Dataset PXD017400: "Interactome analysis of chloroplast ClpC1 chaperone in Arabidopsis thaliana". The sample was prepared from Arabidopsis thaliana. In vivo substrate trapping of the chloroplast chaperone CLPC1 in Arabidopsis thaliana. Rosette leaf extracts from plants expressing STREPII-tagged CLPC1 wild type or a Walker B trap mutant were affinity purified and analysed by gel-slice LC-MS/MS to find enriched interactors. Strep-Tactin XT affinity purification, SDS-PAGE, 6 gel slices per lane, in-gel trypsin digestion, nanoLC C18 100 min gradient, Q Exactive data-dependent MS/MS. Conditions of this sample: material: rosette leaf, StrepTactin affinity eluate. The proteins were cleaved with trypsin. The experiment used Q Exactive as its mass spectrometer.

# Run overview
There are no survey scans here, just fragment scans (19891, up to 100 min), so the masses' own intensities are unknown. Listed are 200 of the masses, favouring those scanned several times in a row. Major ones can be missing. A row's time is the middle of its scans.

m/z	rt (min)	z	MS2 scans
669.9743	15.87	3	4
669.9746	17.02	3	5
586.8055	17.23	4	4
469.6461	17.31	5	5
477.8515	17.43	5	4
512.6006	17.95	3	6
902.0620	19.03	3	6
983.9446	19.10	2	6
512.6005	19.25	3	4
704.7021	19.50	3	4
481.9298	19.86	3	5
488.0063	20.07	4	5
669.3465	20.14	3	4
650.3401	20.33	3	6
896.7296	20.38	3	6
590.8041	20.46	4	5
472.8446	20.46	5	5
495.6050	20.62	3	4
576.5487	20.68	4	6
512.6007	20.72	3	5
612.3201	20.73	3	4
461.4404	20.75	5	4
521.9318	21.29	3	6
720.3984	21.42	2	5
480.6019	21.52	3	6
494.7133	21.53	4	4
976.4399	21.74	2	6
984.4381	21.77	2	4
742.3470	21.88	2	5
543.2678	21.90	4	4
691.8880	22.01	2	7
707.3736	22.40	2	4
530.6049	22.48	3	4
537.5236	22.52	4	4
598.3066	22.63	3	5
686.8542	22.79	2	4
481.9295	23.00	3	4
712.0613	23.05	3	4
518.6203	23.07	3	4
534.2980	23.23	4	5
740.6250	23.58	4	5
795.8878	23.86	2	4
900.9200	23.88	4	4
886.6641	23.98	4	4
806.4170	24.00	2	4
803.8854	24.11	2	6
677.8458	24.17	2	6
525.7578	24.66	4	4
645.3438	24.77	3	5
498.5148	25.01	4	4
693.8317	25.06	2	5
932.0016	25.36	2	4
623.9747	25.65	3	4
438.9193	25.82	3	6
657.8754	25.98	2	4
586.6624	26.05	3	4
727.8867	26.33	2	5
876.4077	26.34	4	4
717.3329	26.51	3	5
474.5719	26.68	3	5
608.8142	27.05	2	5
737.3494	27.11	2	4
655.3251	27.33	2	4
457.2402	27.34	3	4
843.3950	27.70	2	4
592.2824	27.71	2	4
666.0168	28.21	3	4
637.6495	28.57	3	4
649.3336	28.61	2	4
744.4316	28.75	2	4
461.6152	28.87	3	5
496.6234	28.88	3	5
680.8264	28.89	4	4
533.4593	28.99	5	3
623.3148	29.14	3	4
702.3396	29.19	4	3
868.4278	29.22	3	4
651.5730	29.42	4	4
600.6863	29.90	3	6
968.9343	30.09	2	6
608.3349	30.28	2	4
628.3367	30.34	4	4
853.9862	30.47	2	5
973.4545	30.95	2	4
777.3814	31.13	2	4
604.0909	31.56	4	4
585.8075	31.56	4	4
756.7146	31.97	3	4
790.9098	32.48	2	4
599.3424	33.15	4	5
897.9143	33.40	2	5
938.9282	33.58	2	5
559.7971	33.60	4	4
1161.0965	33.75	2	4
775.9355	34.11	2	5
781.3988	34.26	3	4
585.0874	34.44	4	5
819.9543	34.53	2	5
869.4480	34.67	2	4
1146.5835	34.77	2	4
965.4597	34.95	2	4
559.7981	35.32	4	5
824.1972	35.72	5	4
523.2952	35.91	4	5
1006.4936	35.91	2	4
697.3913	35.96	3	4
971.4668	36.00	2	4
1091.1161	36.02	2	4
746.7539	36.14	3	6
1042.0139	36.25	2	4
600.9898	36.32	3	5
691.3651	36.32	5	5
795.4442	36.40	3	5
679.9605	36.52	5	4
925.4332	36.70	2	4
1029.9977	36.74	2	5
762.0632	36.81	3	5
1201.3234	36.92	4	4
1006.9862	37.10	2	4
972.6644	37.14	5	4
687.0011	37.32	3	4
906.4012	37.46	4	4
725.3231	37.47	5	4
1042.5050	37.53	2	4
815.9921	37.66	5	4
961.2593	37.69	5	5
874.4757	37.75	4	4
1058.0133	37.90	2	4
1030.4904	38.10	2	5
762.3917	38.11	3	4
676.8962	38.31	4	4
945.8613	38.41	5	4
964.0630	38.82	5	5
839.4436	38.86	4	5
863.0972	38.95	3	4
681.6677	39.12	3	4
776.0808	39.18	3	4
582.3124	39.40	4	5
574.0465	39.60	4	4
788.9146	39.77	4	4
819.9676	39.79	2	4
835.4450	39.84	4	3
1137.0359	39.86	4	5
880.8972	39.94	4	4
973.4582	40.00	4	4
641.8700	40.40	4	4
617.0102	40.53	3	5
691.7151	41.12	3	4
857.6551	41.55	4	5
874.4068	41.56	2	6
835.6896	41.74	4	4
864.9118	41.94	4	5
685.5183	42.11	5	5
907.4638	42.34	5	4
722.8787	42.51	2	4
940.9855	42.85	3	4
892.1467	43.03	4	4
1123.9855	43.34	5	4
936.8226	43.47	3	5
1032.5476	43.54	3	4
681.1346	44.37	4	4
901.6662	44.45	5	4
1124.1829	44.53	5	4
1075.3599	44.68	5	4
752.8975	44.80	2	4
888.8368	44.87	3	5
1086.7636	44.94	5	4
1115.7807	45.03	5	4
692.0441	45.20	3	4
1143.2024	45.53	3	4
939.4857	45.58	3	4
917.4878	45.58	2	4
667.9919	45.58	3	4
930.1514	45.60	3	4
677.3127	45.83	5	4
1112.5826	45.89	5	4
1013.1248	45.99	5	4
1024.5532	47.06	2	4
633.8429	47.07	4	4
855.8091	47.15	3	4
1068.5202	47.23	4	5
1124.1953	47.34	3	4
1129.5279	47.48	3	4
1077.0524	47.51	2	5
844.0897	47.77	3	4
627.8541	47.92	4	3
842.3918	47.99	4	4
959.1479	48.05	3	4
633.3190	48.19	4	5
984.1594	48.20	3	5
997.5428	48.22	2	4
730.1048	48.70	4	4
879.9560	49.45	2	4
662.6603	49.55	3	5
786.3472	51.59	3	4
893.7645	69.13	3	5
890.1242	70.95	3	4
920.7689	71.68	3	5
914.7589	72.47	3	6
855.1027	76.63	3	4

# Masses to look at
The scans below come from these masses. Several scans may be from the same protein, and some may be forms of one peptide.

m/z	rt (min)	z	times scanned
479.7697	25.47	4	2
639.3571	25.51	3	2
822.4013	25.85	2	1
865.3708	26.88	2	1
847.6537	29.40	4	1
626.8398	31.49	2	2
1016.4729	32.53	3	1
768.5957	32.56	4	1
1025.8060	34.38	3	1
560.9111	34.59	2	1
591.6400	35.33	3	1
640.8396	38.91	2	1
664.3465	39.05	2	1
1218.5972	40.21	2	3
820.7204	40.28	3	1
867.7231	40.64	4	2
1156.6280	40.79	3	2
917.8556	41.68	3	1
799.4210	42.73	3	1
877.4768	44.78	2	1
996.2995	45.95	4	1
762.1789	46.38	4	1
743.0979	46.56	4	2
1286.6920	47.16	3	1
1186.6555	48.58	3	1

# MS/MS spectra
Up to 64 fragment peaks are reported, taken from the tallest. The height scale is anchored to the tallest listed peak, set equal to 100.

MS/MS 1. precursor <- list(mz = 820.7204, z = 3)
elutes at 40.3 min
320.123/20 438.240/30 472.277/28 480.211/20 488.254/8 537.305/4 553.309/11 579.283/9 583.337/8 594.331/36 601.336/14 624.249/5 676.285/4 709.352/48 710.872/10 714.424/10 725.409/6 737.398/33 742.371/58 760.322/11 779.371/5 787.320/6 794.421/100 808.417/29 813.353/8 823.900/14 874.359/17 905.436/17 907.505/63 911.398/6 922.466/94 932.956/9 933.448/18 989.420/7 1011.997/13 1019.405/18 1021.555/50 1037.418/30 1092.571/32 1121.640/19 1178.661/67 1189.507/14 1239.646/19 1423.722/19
Match: SYSVADLNYPSFAVNVDGVGAYK plus an aluminium ion in place of three protons (+23.958 Da), site not determined
Assignment confidence: 90%
From: Subtilisin-like protease SBT1.7 (SBT1.7, O65351)
Fragment annotation:
b3-H2O 320.123
y4 438.240
LNYP internal 488.254
y5 537.305
y6 594.331
y7 709.352
b7 760.322
y8 808.417
b8 874.359
y9-NH3 905.436
y9 922.466
b9-H2O 1019.405
b9 1037.418
y11 1092.571
y12 1239.646
y14 1423.722

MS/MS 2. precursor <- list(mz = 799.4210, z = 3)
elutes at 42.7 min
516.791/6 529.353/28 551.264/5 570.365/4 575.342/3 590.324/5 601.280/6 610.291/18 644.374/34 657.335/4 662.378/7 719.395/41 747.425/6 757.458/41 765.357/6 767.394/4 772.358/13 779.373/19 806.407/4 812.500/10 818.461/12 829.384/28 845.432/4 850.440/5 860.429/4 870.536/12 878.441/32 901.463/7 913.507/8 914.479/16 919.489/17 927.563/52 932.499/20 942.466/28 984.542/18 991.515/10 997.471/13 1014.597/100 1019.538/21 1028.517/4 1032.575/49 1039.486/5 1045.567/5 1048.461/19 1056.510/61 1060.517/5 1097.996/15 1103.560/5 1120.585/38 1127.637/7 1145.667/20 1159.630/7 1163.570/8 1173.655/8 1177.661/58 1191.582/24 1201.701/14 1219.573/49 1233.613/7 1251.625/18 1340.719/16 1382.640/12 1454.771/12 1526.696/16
Match: SRGINEDGINYYSGLIDGLIAR
Assignment confidence: 90%
From: Myrosinase 2 (TGG2, Q9C5C2)
Fragment annotation:
y5 529.353
b11-H2O 2+ 601.280
b11 2+ 610.291
y6 644.374
b6 657.335
y7 757.458
b7 772.358
b8 829.384
y8 870.536
y9 927.563
b9 942.466
y10 1014.597
a10 1028.517
b10-NH3 1039.486
b10 1056.510
y11 1177.661
a11 1191.582
b11 1219.573
y12 1340.719
b12 1382.640
y13 1454.771
b14 1526.696
Another precursor seems to contribute: TVDFKNTLLIMTSNVGSSVIEK [z=3] - y5 575.342, y6 662.378, y7 719.395, b7 806.407, y8 818.461, b8 919.489, y10 1019.538, b9 1032.575, y11 1120.585, b10 1145.667, y12 1251.625

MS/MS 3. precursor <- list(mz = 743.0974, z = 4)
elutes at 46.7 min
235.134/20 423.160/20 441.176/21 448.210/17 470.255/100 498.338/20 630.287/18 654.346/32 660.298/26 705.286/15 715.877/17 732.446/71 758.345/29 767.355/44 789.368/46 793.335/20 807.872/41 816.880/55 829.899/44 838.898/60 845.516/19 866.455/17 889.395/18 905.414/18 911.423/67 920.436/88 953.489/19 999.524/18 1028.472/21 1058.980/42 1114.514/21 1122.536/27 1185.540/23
Match: GSYDFLGLNYYVTQYAHALDPSPPEK + an aluminium ion in place of three protons (+23.958 Da) (site open)
Assignment confidence: 40%
From: Myrosinase 2 (TGG2, Q9C5C2), if the peptide is right
Fragment annotation:
NYY internal 441.176
y4 470.255
y6 654.346
y14 2+ 789.368
y7 793.335
y15-H2O 2+ 829.899
y15 2+ 838.898
y8-NH3 889.395
y16-H2O 2+ 911.423
y16 2+ 920.436
y18 2+ 1058.980
y10 1114.514
y11 1185.540

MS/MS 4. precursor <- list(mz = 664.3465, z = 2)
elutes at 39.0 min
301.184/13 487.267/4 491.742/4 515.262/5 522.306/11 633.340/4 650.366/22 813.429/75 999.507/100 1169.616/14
Match: ASGLWYQSFLR
Assignment confidence: 99%
From: Myrosinase 2 (TGG2, Q9C5C2)
Fragment annotation:
a5 487.267
y7-NH3 2+ 491.742
b5 515.262
y4 522.306
y5-NH3 633.340
y5 650.366
y6 813.429
y7 999.507
y9 1169.616

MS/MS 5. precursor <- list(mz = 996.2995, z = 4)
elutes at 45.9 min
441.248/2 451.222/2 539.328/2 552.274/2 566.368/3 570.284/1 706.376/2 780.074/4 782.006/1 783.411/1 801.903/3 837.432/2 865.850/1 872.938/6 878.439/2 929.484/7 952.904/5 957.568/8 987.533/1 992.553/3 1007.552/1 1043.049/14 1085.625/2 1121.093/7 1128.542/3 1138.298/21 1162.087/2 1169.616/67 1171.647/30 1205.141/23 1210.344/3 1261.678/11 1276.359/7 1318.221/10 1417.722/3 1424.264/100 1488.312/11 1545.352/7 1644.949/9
Match: GPNSITPNILKPDLIAPGVNILAAWTGAAGPTGLASDSRR
Assignment confidence: 90%
From: Subtilisin-like protease SBT1.7 (SBT1.7, O65351)
Fragment annotation:
b6-H2O 552.274
PNILK internal 566.368
b6 570.284
y24 3+ 780.074
y16 2+ 801.903
y17 2+ 837.432
y18 2+ 872.938
y19 2+ 929.484
y30 3+ 992.553
b10 1007.552
y21 2+ 1043.049
y23 2+ 1121.093
y34 3+ 1138.298
y24 2+ 1169.616
y25 2+ 1205.141
y26 2+ 1261.678
y27 2+ 1318.221
y29 2+ 1424.264
y30 2+ 1488.312
b16 1644.949

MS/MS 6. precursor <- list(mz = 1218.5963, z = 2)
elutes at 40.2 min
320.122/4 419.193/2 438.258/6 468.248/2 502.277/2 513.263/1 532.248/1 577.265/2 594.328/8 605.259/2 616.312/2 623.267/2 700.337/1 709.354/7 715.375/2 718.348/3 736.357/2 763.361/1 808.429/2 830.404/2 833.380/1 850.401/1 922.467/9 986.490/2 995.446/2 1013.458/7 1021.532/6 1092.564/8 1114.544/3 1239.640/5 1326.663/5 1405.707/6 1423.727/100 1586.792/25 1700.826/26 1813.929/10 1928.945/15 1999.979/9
Against scan 1, this peptide measures about 23.96 Da lighter. The peaks in common include scan 1's y6, y7, y8, y9, y11, y12 and y14. Shifted by that mass: that scan's b7 to 736.357, b8 to 850.401, b9 to 1013.458.
Match: SYSVADLNYPSFAVNVDGVGAYK
Assignment confidence: 99%
From: Subtilisin-like protease SBT1.7 (SBT1.7, O65351)
Fragment annotation:
b3-H2O 320.122
b4-H2O 419.193
y6 594.328
b6-H2O 605.259
PSFAVN internal 616.312
b6 623.267
y7 709.354
b7-H2O 718.348
b7 736.357
y8 808.429
b8-NH3 833.380
b8 850.401
y9 922.467
b9-H2O 995.446
b9 1013.458
y10 1021.532
y11 1092.564
y12 1239.640
y13 1326.663
y14-H2O 1405.707
y14 1423.727
y15 1586.792
y16 1700.826
y17 1813.929
y18 1928.945
y19 1999.979

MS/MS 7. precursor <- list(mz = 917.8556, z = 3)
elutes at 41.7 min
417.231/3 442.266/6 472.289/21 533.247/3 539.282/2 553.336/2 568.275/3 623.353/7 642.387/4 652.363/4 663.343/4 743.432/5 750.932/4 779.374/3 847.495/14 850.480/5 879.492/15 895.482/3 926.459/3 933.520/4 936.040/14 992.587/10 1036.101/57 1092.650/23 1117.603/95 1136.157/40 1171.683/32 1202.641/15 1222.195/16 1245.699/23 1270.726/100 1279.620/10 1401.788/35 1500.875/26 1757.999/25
Match: PNPTASISILGTVVGVKPSPVVAAFSSR
Assignment confidence: 99%
From: Subtilisin-like protease SBT1.7 (SBT1.7, O65351)
Fragment annotation:
b6 568.275
y12 2+ 623.353
b7-H2O 663.343
y15 2+ 750.932
y18 2+ 879.492
y9 933.520
y19 2+ 936.040
y20 2+ 992.587
y21 2+ 1036.101
y22 2+ 1092.650
y11 1117.603
y23 2+ 1136.157
y24 2+ 1171.683
y25 2+ 1222.195
y12 1245.699
y26 2+ 1270.726
y14 1401.788
y18 1757.999

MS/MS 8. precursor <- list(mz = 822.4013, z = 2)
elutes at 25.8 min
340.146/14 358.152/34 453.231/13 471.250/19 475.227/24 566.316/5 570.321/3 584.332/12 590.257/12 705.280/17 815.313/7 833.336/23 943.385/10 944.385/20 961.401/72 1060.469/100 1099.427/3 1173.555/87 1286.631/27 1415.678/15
Match: EVEILVQQDDGGGER
Assignment confidence: 99%
From: ABC transporter F family member 1 (ABCF1, Q9FJH6)
Fragment annotation:
b3-H2O 340.146
b4-H2O 453.231
b4 471.250
y5 475.227
b5-H2O 566.316
b5 584.332
y6 590.257
y7 705.280
y8 833.336
y9-H2O 943.385
y9-NH3 944.385
y9 961.401
y10 1060.469
y11 1173.555
y12 1286.631
y13 1415.678

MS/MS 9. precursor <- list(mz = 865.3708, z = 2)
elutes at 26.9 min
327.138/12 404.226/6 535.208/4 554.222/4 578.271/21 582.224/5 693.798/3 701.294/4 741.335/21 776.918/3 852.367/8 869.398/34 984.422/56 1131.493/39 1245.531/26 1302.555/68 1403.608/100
Match: YYTGNFDQYC(pam)QTR
Assignment confidence: 90%
From: ABC transporter F family member 1 (ABCF1, Q9FJH6)
Fragment annotation:
b2 327.138
y3 404.226
FDQY internal 554.222
y4 578.271
b5-NH3 582.224
y11-NH3 2+ 693.798
y5 741.335
y6-NH3 852.367
y6 869.398
y7 984.422
y8 1131.493
y9 1245.531
y10 1302.555
y11 1403.608

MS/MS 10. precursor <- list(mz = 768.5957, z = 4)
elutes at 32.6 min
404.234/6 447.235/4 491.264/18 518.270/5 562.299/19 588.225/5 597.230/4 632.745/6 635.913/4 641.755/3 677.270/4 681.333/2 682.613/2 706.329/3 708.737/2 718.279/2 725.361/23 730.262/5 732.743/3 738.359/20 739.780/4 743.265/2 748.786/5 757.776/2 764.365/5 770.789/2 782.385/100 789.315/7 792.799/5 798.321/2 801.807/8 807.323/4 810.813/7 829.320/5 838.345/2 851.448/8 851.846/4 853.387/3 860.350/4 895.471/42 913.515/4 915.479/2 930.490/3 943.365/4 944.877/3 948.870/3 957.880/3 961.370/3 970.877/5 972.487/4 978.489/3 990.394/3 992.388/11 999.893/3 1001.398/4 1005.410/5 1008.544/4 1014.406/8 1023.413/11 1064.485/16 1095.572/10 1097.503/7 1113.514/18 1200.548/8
Match: DDDGHGTHTSSTAAGSVVEGASLLGYASGTAR, carrying an aluminium ion in place of three protons (+23.958 Da) at an undetermined site
Assignment confidence: 40%
From: Subtilisin-like protease SBT1.7 (SBT1.7, O65351), if the peptide is right
Fragment annotation:
y5 491.264
y6 562.299
b12-H2O 2+ 597.230
b13-H2O 2+ 632.745
b20 3+ 635.913
b13 2+ 641.755
b14 2+ 677.270
y7 725.361
y15 2+ 738.359
y8-H2O 764.365
y8 782.385
y9 895.471
y21-H2O 2+ 972.487
y10 1008.544
b22-H2O 2+ 1023.413
y11 1095.572

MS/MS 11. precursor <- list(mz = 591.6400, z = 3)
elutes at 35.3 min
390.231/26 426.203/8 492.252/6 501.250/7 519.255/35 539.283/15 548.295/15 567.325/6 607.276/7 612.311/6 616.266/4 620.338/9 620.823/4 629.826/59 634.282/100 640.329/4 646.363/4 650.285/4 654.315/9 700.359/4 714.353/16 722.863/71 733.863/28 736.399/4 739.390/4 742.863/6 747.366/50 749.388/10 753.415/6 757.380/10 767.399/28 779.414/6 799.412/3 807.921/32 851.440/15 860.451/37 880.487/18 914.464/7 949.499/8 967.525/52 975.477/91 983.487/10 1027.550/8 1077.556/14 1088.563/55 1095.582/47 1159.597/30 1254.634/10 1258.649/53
Compared with scan 4, the neutral mass is about 445.22 Da heavier. Shifted by that mass: that scan's y4 to 967.525 (y8 here), y5 to 1095.582 (y9 here), y6 to 1258.649 (y10 here).
Match: ASGLWYQSFLRDTTK
Assignment confidence: 99%
From: Myrosinase 2 (TGG2, Q9C5C2)
Fragment annotation:
y9 2+ 548.295
y5 620.338
y10-H2O 2+ 620.823
y10 2+ 629.826
y11-NH3 2+ 714.353
y11 2+ 722.863
y12 2+ 779.414
y13-NH3 2+ 799.412
y13 2+ 807.921
y14 2+ 851.440
y7 880.487
y8 967.525
y9 1095.582
y10 1258.649

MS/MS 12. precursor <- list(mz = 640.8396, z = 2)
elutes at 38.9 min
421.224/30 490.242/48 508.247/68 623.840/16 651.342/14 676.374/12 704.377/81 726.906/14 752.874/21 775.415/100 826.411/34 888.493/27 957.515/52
Match: (fo)-HVVGSPVAISWT
Assignment confidence: 90%
From: Subtilisin-like protease SBT1.7 (SBT1.7, O65351)
Fragment annotation:
b4 421.224
b5-H2O 490.242
b5 508.247
y6 676.374
b7 704.377
b8 775.415
b9 888.493
b10-H2O 957.515

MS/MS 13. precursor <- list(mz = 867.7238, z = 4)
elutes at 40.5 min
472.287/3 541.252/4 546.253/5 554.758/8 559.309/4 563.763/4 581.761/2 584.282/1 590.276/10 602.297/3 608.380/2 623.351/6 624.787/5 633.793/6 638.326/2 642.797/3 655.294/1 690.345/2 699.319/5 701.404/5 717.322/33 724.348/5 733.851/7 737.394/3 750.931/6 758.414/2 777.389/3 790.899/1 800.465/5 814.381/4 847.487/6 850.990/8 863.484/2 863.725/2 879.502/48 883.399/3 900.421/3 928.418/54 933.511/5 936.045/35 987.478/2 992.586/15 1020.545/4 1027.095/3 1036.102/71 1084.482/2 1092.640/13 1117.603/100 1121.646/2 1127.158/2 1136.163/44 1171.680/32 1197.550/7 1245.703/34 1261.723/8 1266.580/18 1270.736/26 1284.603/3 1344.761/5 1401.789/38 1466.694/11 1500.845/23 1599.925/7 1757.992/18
Compared with scan 7, this peptide measures about 716.32 Da heavier. The peaks in common include scan 7's y18 2+, y19 2+, y20 2+, y21 2+, y22 2+, y23 2+, y24 2+ and y26 2+. Shifted by that mass: scan 7's b6 to 1284.603 (b12 here).
Match: HYVTTDPNPTASISILGTVVGVKPSPVVAAFSSR
Assignment confidence: 99%
From: Subtilisin-like protease SBT1.7 (SBT1.7, O65351)
Fragment annotation:
b10-H2O 2+ 554.758
y11 2+ 559.309
b10 2+ 563.763
b5-H2O 584.282
b11-H2O 2+ 590.276
b5 602.297
y12 2+ 623.351
b12-H2O 2+ 633.793
y6 638.326
b12 2+ 642.797
b6-H2O 699.319
y14 2+ 701.404
b6 717.322
b14-H2O 2+ 733.851
y7 737.394
y15 2+ 750.931
y16 2+ 800.465
b7 814.381
y26 3+ 847.487
y17 2+ 850.990
y18 2+ 879.502
a8 900.421
b8 928.418
y9 933.511
y19 2+ 936.045
y20 2+ 992.586
y10 1020.545
y21-H2O 2+ 1027.095
y21 2+ 1036.102
y22 2+ 1092.640
y11 1117.603
y23-H2O 2+ 1127.158
y23 2+ 1136.163
y24 2+ 1171.680
b11 1197.550
y12 1245.703
y26-H2O 2+ 1261.723
b12-H2O 1266.580
y26 2+ 1270.736
b12 1284.603
y13 1344.761
y14 1401.789
b14-H2O 1466.694
y15 1500.845
y16 1599.925
y18 1757.992

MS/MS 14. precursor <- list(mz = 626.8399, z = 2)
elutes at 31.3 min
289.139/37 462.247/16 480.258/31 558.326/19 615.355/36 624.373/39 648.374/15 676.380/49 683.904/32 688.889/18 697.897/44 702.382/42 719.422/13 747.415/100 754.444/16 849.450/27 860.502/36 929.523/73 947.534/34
Against scan 12, this peptide measures about 28.00 Da lighter. Moved by the same mass: scan 12's b5 to 480.258, b7 to 676.380, b8 to 747.415, b9 to 860.502.
Match: HVVGSPVAISWT
Assignment confidence: 90%
From: Subtilisin-like protease SBT1.7 (SBT1.7, O65351)
Fragment annotation:
b5-H2O 462.247
b5 480.258
b7 676.380
a8 719.422
b8 747.415
b9 860.502
b10-H2O 929.523
b10 947.534

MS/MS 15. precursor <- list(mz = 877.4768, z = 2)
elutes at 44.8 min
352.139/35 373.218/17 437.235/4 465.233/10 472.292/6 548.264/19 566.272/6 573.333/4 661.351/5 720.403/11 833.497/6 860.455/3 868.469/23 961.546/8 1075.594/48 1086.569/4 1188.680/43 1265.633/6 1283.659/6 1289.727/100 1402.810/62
Match: (fo)-HWITINQLFTVPTR
Assignment confidence: 85%
From: Myrosinase 2 (TGG2, Q9C5C2)
Fragment annotation:
b2 352.139
y3 373.218
a3 437.235
b3 465.233
y4 472.292
b4-H2O 548.264
b4 566.272
y5 573.333
b5-H2O 661.351
y6 720.403
y7 833.497
parent-H2O 2+ 868.469
y8 961.546
y9 1075.594
y10 1188.680
b10-NH3 1265.633
y11 1289.727
y12 1402.810

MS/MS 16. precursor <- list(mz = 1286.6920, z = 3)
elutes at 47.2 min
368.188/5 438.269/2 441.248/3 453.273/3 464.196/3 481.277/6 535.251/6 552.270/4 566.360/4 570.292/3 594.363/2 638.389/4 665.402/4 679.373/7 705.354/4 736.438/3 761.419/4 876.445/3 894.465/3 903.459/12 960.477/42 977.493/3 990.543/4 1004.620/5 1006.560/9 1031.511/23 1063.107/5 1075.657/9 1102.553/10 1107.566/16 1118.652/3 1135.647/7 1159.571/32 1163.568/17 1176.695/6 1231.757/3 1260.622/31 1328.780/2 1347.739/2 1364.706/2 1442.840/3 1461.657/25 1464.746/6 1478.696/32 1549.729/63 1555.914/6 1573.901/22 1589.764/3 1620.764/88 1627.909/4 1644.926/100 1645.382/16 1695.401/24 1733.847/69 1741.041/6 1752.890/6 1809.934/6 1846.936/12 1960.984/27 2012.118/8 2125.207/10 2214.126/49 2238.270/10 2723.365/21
Against scan 5, this peptide measures about 124.11 Da lighter. The peaks in common include scan 5's b6 and b16. Moved by the same mass, divided by the ion's charge: scan 5's y24 2+ to 1107.566 (y23 2+ here).
Match: GPNSITPNILKPDLIAPGVNILAAW(diox)TGAAGPTGLASDSR
Assignment confidence: 90%
From: Subtilisin-like protease SBT1.7 (SBT1.7, O65351)
Fragment annotation:
PNIL internal 438.269
PGVNI internal 481.277
y5 535.251
b6-H2O 552.270
b6 570.292
PGVNIL internal 594.363
y7 705.354
b9 894.465
y9 903.459
y10 960.477
b10-NH3 990.543
b20 2+ 1006.560
y11 1031.511
b21 2+ 1063.107
y12 1102.553
y23 2+ 1107.566
b11 1135.647
y13 1159.571
y14 1260.622
b13 1347.739
y15-NH3 1461.657
y15 1478.696
y16 1549.729
b15 1573.901
y17 1620.764
b16-NH3 1627.909
b16 1644.926
y34 2+ 1695.401
y18 1733.847
y19 1846.936
y20 1960.984
b20 2012.118
b21 2125.207
y23 2214.126
b22 2238.270

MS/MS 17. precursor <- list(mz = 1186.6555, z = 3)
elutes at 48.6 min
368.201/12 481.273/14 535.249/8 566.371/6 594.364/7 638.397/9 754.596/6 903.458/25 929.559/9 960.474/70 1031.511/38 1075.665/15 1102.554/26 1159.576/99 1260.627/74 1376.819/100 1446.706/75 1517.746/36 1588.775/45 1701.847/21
Relative to scan 16, the neutral mass is about 300.11 Da lighter. Recurring here: scan 16's y5, y9, y10, y11, y12, y13 and y14.
Match: SITPNILKPDLIAPGVNILAAWTGAAGPTGLASDSR
Assignment confidence: 90%
From: Subtilisin-like protease SBT1.7 (SBT1.7, O65351)
Fragment annotation:
y5 535.249
PNILK internal 566.371
PGVNIL internal 594.364
y9 903.458
y10 960.474
y11 1031.511
y12 1102.554
y13 1159.576
y14 1260.627
b13 1376.819
y15 1446.706
y16 1517.746
y17 1588.775
y18 1701.847

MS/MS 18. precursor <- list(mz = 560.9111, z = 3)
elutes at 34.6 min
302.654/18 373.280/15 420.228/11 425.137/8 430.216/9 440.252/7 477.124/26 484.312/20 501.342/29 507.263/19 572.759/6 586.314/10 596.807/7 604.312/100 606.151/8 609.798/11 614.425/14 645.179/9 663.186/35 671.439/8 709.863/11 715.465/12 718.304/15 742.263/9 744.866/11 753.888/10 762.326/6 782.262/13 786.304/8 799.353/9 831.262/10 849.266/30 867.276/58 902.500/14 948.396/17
Match: SYSDEGFGPIPSSWK plus an aluminium ion in place of three protons (+23.958 Da), site not determined
Assignment confidence: 90%
From: Subtilisin-like protease SBT1.7 (SBT1.7, O65351)
Fragment annotation:
y5 2+ 302.654
y3 420.228
b4 477.124
y4 507.263
y5 604.312
b5 606.151
b6-H2O 645.179
b6 663.186
b8-H2O 849.266
b8 867.276

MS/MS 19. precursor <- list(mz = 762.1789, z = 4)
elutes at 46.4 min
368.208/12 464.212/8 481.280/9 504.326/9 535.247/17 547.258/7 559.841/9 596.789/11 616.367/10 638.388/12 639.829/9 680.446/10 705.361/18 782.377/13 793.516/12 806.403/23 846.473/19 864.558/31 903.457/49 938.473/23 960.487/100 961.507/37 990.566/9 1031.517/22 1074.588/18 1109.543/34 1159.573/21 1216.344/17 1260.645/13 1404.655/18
Against scan 17, this peptide measures about 512.26 Da lighter. Recurring here: scan 17's y5, y9, y10, y11 and y13. Shifted by that mass: scan 17's b13 to 864.558 (b8 here).
Match: ILKPDLIAPGVNILAAWTGAAGPTGLASDSR
Assignment confidence: 90%
From: Subtilisin-like protease SBT1.7 (SBT1.7, O65351)
Fragment annotation:
y4 464.212
PGVNI internal 481.280
y5 535.247
b12 2+ 616.367
b6 680.446
y7 705.361
b7 793.516
y8 806.403
b8 864.558
y9 903.457
y10 960.487
y11 1031.517
y13 1159.573

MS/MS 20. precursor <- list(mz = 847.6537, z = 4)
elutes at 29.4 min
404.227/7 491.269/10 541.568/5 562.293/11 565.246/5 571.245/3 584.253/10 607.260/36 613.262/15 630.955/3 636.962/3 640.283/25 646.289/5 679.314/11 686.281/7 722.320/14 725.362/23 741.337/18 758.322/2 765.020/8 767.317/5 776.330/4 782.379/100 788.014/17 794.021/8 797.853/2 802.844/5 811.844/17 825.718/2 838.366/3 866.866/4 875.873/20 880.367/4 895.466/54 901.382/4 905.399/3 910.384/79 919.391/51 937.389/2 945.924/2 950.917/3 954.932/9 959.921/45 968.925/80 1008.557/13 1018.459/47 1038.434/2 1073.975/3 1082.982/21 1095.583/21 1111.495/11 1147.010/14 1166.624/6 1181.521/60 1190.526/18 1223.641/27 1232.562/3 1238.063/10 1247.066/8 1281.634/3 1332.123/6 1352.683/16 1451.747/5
Match: SPRDDDGHGTHTSSTAAGSVVEGASLLGYASGTAR
Assignment confidence: 99%
From: Subtilisin-like protease SBT1.7 (SBT1.7, O65351)
Fragment annotation:
y4 404.227
b16 3+ 541.568
y6 562.293
b17 3+ 565.246
b5 571.245
b18 3+ 584.253
b19 3+ 613.262
b20 3+ 646.289
b21 3+ 679.314
b6 686.281
b22 3+ 722.320
y7 725.362
b23 3+ 741.337
b24 3+ 765.020
b15-H2O 2+ 767.317
b15 2+ 776.330
y8 782.379
b25 3+ 794.021
b16-H2O 2+ 802.844
b16 2+ 811.844
b17-H2O 2+ 838.366
b18-H2O 2+ 866.866
b18 2+ 875.873
b8 880.367
y9 895.466
b19-H2O 2+ 910.384
b19 2+ 919.391
b9 937.389
b20-H2O 2+ 959.921
b20 2+ 968.925
y10 1008.557
b21 2+ 1018.459
b10 1038.434
b22-H2O 2+ 1073.975
b22 2+ 1082.982
y11 1095.583
b23 2+ 1111.495
b24 2+ 1147.010
y12 1166.624
b25-H2O 2+ 1181.521
b25 2+ 1190.526
y13 1223.641
b26-H2O 2+ 1238.063
b26 2+ 1247.066
b28 2+ 1332.123
y14 1352.683
y15 1451.747

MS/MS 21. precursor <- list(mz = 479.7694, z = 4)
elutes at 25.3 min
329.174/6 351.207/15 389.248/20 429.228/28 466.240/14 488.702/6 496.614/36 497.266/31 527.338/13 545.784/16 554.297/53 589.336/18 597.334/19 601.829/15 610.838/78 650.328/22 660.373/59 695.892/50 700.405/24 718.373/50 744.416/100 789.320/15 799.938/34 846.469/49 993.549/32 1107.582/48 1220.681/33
Match: ISVEPAVLNFKEANEKK
Assignment confidence: 99%
From: Subtilisin-like protease SBT1.7 (SBT1.7, O65351)
Fragment annotation:
b4 429.228
y13 3+ 496.614
y8 2+ 497.266
y9-NH3 2+ 545.784
y9 2+ 554.297
y5 589.336
b6 597.334
y10-H2O 2+ 601.829
y10 2+ 610.838
y11 2+ 660.373
y12 2+ 695.892
y6 718.373
y13 2+ 744.416
y14-H2O 2+ 799.938
y7 846.469
y8 993.549
y9 1107.582
y10 1220.681

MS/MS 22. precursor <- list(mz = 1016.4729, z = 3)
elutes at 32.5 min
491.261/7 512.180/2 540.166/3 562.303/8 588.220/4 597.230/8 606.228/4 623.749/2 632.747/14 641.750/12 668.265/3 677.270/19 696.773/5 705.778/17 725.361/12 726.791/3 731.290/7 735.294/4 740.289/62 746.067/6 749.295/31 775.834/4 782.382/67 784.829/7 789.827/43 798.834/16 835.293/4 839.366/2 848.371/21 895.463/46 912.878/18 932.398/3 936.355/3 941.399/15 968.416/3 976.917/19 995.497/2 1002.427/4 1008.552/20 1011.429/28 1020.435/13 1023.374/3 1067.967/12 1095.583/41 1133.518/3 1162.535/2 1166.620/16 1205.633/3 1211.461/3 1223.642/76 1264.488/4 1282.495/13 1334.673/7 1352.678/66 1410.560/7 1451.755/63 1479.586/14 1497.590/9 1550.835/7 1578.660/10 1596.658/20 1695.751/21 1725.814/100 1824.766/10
Compared with scan 20, the neutral mass is about 340.19 Da lighter. Recurring here: scan 20's y8, y9, y10, y11, y12, y13, y14 and y15. Shifted by that mass, divided by the ion's charge: that scan's b8 to 540.166 (b5 here), b15 2+ to 606.228 (b12 2+ here), b16 2+ to 641.750 (b13 2+ here), b18 2+ to 705.778 (b15 2+ here), b19 2+ to 749.295 (b16 2+ here).
Match: DDDGHGTHTSSTAAGSVVEGASLLGYASGTAR
Assignment confidence: 99%
From: Subtilisin-like protease SBT1.7 (SBT1.7, O65351)
Fragment annotation:
y5 491.261
b5 540.166
y6 562.303
b12-H2O 2+ 597.230
b12 2+ 606.228
b13-H2O 2+ 632.747
b13 2+ 641.750
b14-H2O 2+ 668.265
b14 2+ 677.270
b15-H2O 2+ 696.773
b15 2+ 705.778
y7 725.361
b16-H2O 2+ 740.289
b16 2+ 749.295
y8 782.382
b17-H2O 2+ 789.827
b17 2+ 798.834
b8 835.293
b18-H2O 2+ 839.366
b18 2+ 848.371
y9 895.463
b19 2+ 912.878
b20-H2O 2+ 932.398
b9 936.355
b20 2+ 941.399
b21 2+ 976.917
y10 1008.552
b22-H2O 2+ 1011.429
b22 2+ 1020.435
b10 1023.374
b23-H2O 2+ 1067.967
y11 1095.583
b24 2+ 1133.518
y12 1166.620
y13-H2O 1205.633
b12 1211.461
y13 1223.642
b13-H2O 1264.488
b13 1282.495
y14-H2O 1334.673
y14 1352.678
b15 1410.560
y15 1451.755
b16-H2O 1479.586
b16 1497.590
y16 1550.835
b17-H2O 1578.660
b17 1596.658
b18 1695.751
b19 1824.766

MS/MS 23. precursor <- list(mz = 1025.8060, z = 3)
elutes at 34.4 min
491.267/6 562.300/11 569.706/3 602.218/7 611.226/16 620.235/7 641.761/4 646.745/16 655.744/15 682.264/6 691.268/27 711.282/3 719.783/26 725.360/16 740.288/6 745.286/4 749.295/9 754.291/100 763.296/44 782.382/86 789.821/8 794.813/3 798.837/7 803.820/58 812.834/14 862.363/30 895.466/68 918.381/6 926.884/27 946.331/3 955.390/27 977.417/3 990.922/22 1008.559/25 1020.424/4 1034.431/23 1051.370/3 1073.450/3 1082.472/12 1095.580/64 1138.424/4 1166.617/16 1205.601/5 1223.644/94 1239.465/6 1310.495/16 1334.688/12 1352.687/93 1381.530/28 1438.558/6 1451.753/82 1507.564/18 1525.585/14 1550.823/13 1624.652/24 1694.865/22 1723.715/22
Match: DDDGHGT(fo)HTSSTAAGSVVEGASLLGYASGTAR
Assignment confidence: 20%
Alternative assignments: DDDGHGTHT(fo)SSTAAGSVVEGASLLGYASGTAR (20%); (fo)-DDDGHGTHTSSTAAGSVVEGASLLGYASGTAR (20%); DDDGHGTHTS(fo)STAAGSVVEGASLLGYASGTAR (10%)
From: Subtilisin-like protease SBT1.7 (SBT1.7, O65351), if the peptide is right
Fragment annotation under the best match:
y5 491.267
y6 562.300
b11 2+ 569.706
b12-H2O 2+ 611.226
b12 2+ 620.235
b13-H2O 2+ 646.745
b13 2+ 655.744
b14-H2O 2+ 682.264
b14 2+ 691.268
b15 2+ 719.783
y7 725.360
b16-H2O 2+ 754.291
b16 2+ 763.296
y8 782.382
b17-H2O 2+ 803.820
b17 2+ 812.834
b18 2+ 862.363
y9 895.466
b19 2+ 926.884
b9-H2O 946.331
b20 2+ 955.390
b21 2+ 990.922
y10 1008.559
b22 2+ 1034.431
b10 1051.370
y11 1095.580
b11 1138.424
y12 1166.617
y13 1223.644
b12 1239.465
b13 1310.495
y14-H2O 1334.688
y14 1352.687
b14 1381.530
b15 1438.558
y15 1451.753
b16-H2O 1507.564
b16 1525.585
y16 1550.823
b17 1624.652
y18 1694.865
b18 1723.715

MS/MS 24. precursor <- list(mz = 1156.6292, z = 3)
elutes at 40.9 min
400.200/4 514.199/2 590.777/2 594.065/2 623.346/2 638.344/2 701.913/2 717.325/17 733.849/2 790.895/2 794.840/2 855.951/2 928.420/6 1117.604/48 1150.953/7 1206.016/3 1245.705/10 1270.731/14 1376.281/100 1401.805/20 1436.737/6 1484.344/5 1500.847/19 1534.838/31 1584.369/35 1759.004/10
The same neutral mass as scan 13, in a different charge state and at about the same time. Shared peaks include that scan's b6, b8, y11, y12, y12 2+, y14, y15 and y26 2+.
Match: HYVTTDPNPTASISILGTVVGVKPSPVVAAFSSR
Assignment confidence: 90%
From: Subtilisin-like protease SBT1.7 (SBT1.7, O65351)
Fragment annotation:
b3 400.200
b11-NH3 2+ 590.777
y12 2+ 623.346
b6 717.325
b14-H2O 2+ 733.849
b15-NH3 2+ 790.895
b16 2+ 855.951
b8 928.420
y11 1117.604
parent-NH3 3+ 1150.953
y12 1245.705
y26 2+ 1270.731
y28 2+ 1376.281
y14 1401.805
y15 1500.847
y31 2+ 1534.838
y32 2+ 1584.369

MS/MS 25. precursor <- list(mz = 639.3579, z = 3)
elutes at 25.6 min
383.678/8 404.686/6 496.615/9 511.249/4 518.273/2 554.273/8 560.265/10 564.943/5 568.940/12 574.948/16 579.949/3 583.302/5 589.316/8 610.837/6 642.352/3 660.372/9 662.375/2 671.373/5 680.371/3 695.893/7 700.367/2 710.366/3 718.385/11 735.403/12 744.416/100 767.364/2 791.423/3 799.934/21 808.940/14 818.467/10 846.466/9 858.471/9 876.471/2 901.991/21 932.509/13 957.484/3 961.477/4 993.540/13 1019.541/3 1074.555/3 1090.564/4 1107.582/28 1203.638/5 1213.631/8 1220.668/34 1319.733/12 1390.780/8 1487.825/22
Same neutral mass as scan 21, in a different charge state and at about the same time. Recurring here: scan 21's y7, y8, y9, y10, y10 2+, y11 2+, y12 2+ and y13 2+.
Match: ISVEPAVLNFKEANEKK
Assignment confidence: 99%
From: Subtilisin-like protease SBT1.7 (SBT1.7, O65351)
Fragment annotation:
y10 2+ 610.837
y11 2+ 660.372
y12 2+ 695.893
y6-H2O 700.367
y13-H2O 2+ 735.403
y13 2+ 744.416
y14-H2O 2+ 799.934
y14 2+ 808.940
y7 846.466
y15 2+ 858.471
b16-H2O 2+ 876.471
y16 2+ 901.991
y8 993.540
y9-NH3 1090.564
y9 1107.582
y10-NH3 1203.638
y10 1220.668
y11 1319.733
y12 1390.780
y13 1487.825

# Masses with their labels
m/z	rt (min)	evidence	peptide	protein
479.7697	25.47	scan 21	ISVEPAVLNFKEANEKK	SBT1.7
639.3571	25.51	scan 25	ISVEPAVLNFKEANEKK	SBT1.7
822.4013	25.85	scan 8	EVEILVQQDDGGGER	ABCF1
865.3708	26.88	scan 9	YYTGNFDQYC(pam)QTR	ABCF1
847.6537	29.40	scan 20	SPRDDDGHGTHTSSTAAGSVVEGASLLGYASGTAR	SBT1.7
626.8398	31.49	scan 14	HVVGSPVAISWT	SBT1.7
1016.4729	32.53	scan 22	DDDGHGTHTSSTAAGSVVEGASLLGYASGTAR	SBT1.7
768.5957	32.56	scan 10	DDDGHGTHTSSTAAGSVVEGASLLGYASGTAR plus an aluminium ion in place of three protons (+23.958 Da), site not determined (only a guess)	SBT1.7, if the peptide is right
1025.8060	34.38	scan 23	DDDGHGT(fo)HTSSTAAGSVVEGASLLGYASGTAR (only a guess)	SBT1.7, if the peptide is right
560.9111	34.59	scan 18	SYSDEGFGPIPSSWK plus an aluminium ion in place of three protons (+23.958 Da), site not determined	SBT1.7
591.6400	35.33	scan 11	ASGLWYQSFLRDTTK	TGG2
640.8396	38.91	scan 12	(fo)-HVVGSPVAISWT	SBT1.7
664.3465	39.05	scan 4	ASGLWYQSFLR	TGG2
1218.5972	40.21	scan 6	SYSVADLNYPSFAVNVDGVGAYK	SBT1.7
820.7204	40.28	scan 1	SYSVADLNYPSFAVNVDGVGAYK, carrying an aluminium ion in place of three protons (+23.958 Da) at an undetermined site	SBT1.7
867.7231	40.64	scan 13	HYVTTDPNPTASISILGTVVGVKPSPVVAAFSSR	SBT1.7
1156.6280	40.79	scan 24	HYVTTDPNPTASISILGTVVGVKPSPVVAAFSSR	SBT1.7
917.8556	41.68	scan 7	PNPTASISILGTVVGVKPSPVVAAFSSR	SBT1.7
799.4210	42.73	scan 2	SRGINEDGINYYSGLIDGLIAR	TGG2
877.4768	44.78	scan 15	(fo)-HWITINQLFTVPTR	TGG2
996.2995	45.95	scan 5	GPNSITPNILKPDLIAPGVNILAAWTGAAGPTGLASDSRR	SBT1.7
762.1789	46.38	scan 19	ILKPDLIAPGVNILAAWTGAAGPTGLASDSR	SBT1.7
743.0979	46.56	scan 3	GSYDFLGLNYYVTQYAHALDPSPPEK plus an aluminium ion in place of three protons (+23.958 Da), site not determined (only a guess)	TGG2, if the peptide is right
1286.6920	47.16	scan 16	GPNSITPNILKPDLIAPGVNILAAW(diox)TGAAGPTGLASDSR	SBT1.7
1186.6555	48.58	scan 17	SITPNILKPDLIAPGVNILAAWTGAAGPTGLASDSR	SBT1.7

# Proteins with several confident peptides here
- Scans 1, 5, 6, 7, 12, 13, 14, 16, 17, 18, 19, 20, 21, 22, 24 and 25: 12 peptides of Subtilisin-like protease SBT1.7 (SBT1.7, O65351). These scans cover residues 148-162, 205-239, 459-532, 652-674, 701-717 and 746-757 of its 757 residues. Scans 10 and 23 may belong here too.
- Scans 2, 4, 11 and 15: 4 peptides of Myrosinase 2 (TGG2, Q9C5C2). These scans cover residues 140-161, 211-224 and 513-527 of its 547 residues. Scan 3 may belong here too.
- Scans 8 and 9: 2 peptides of ABC transporter F family member 1 (ABCF1, Q9FJH6). These scans cover residues 158-172 and 289-301 of its 595 residues.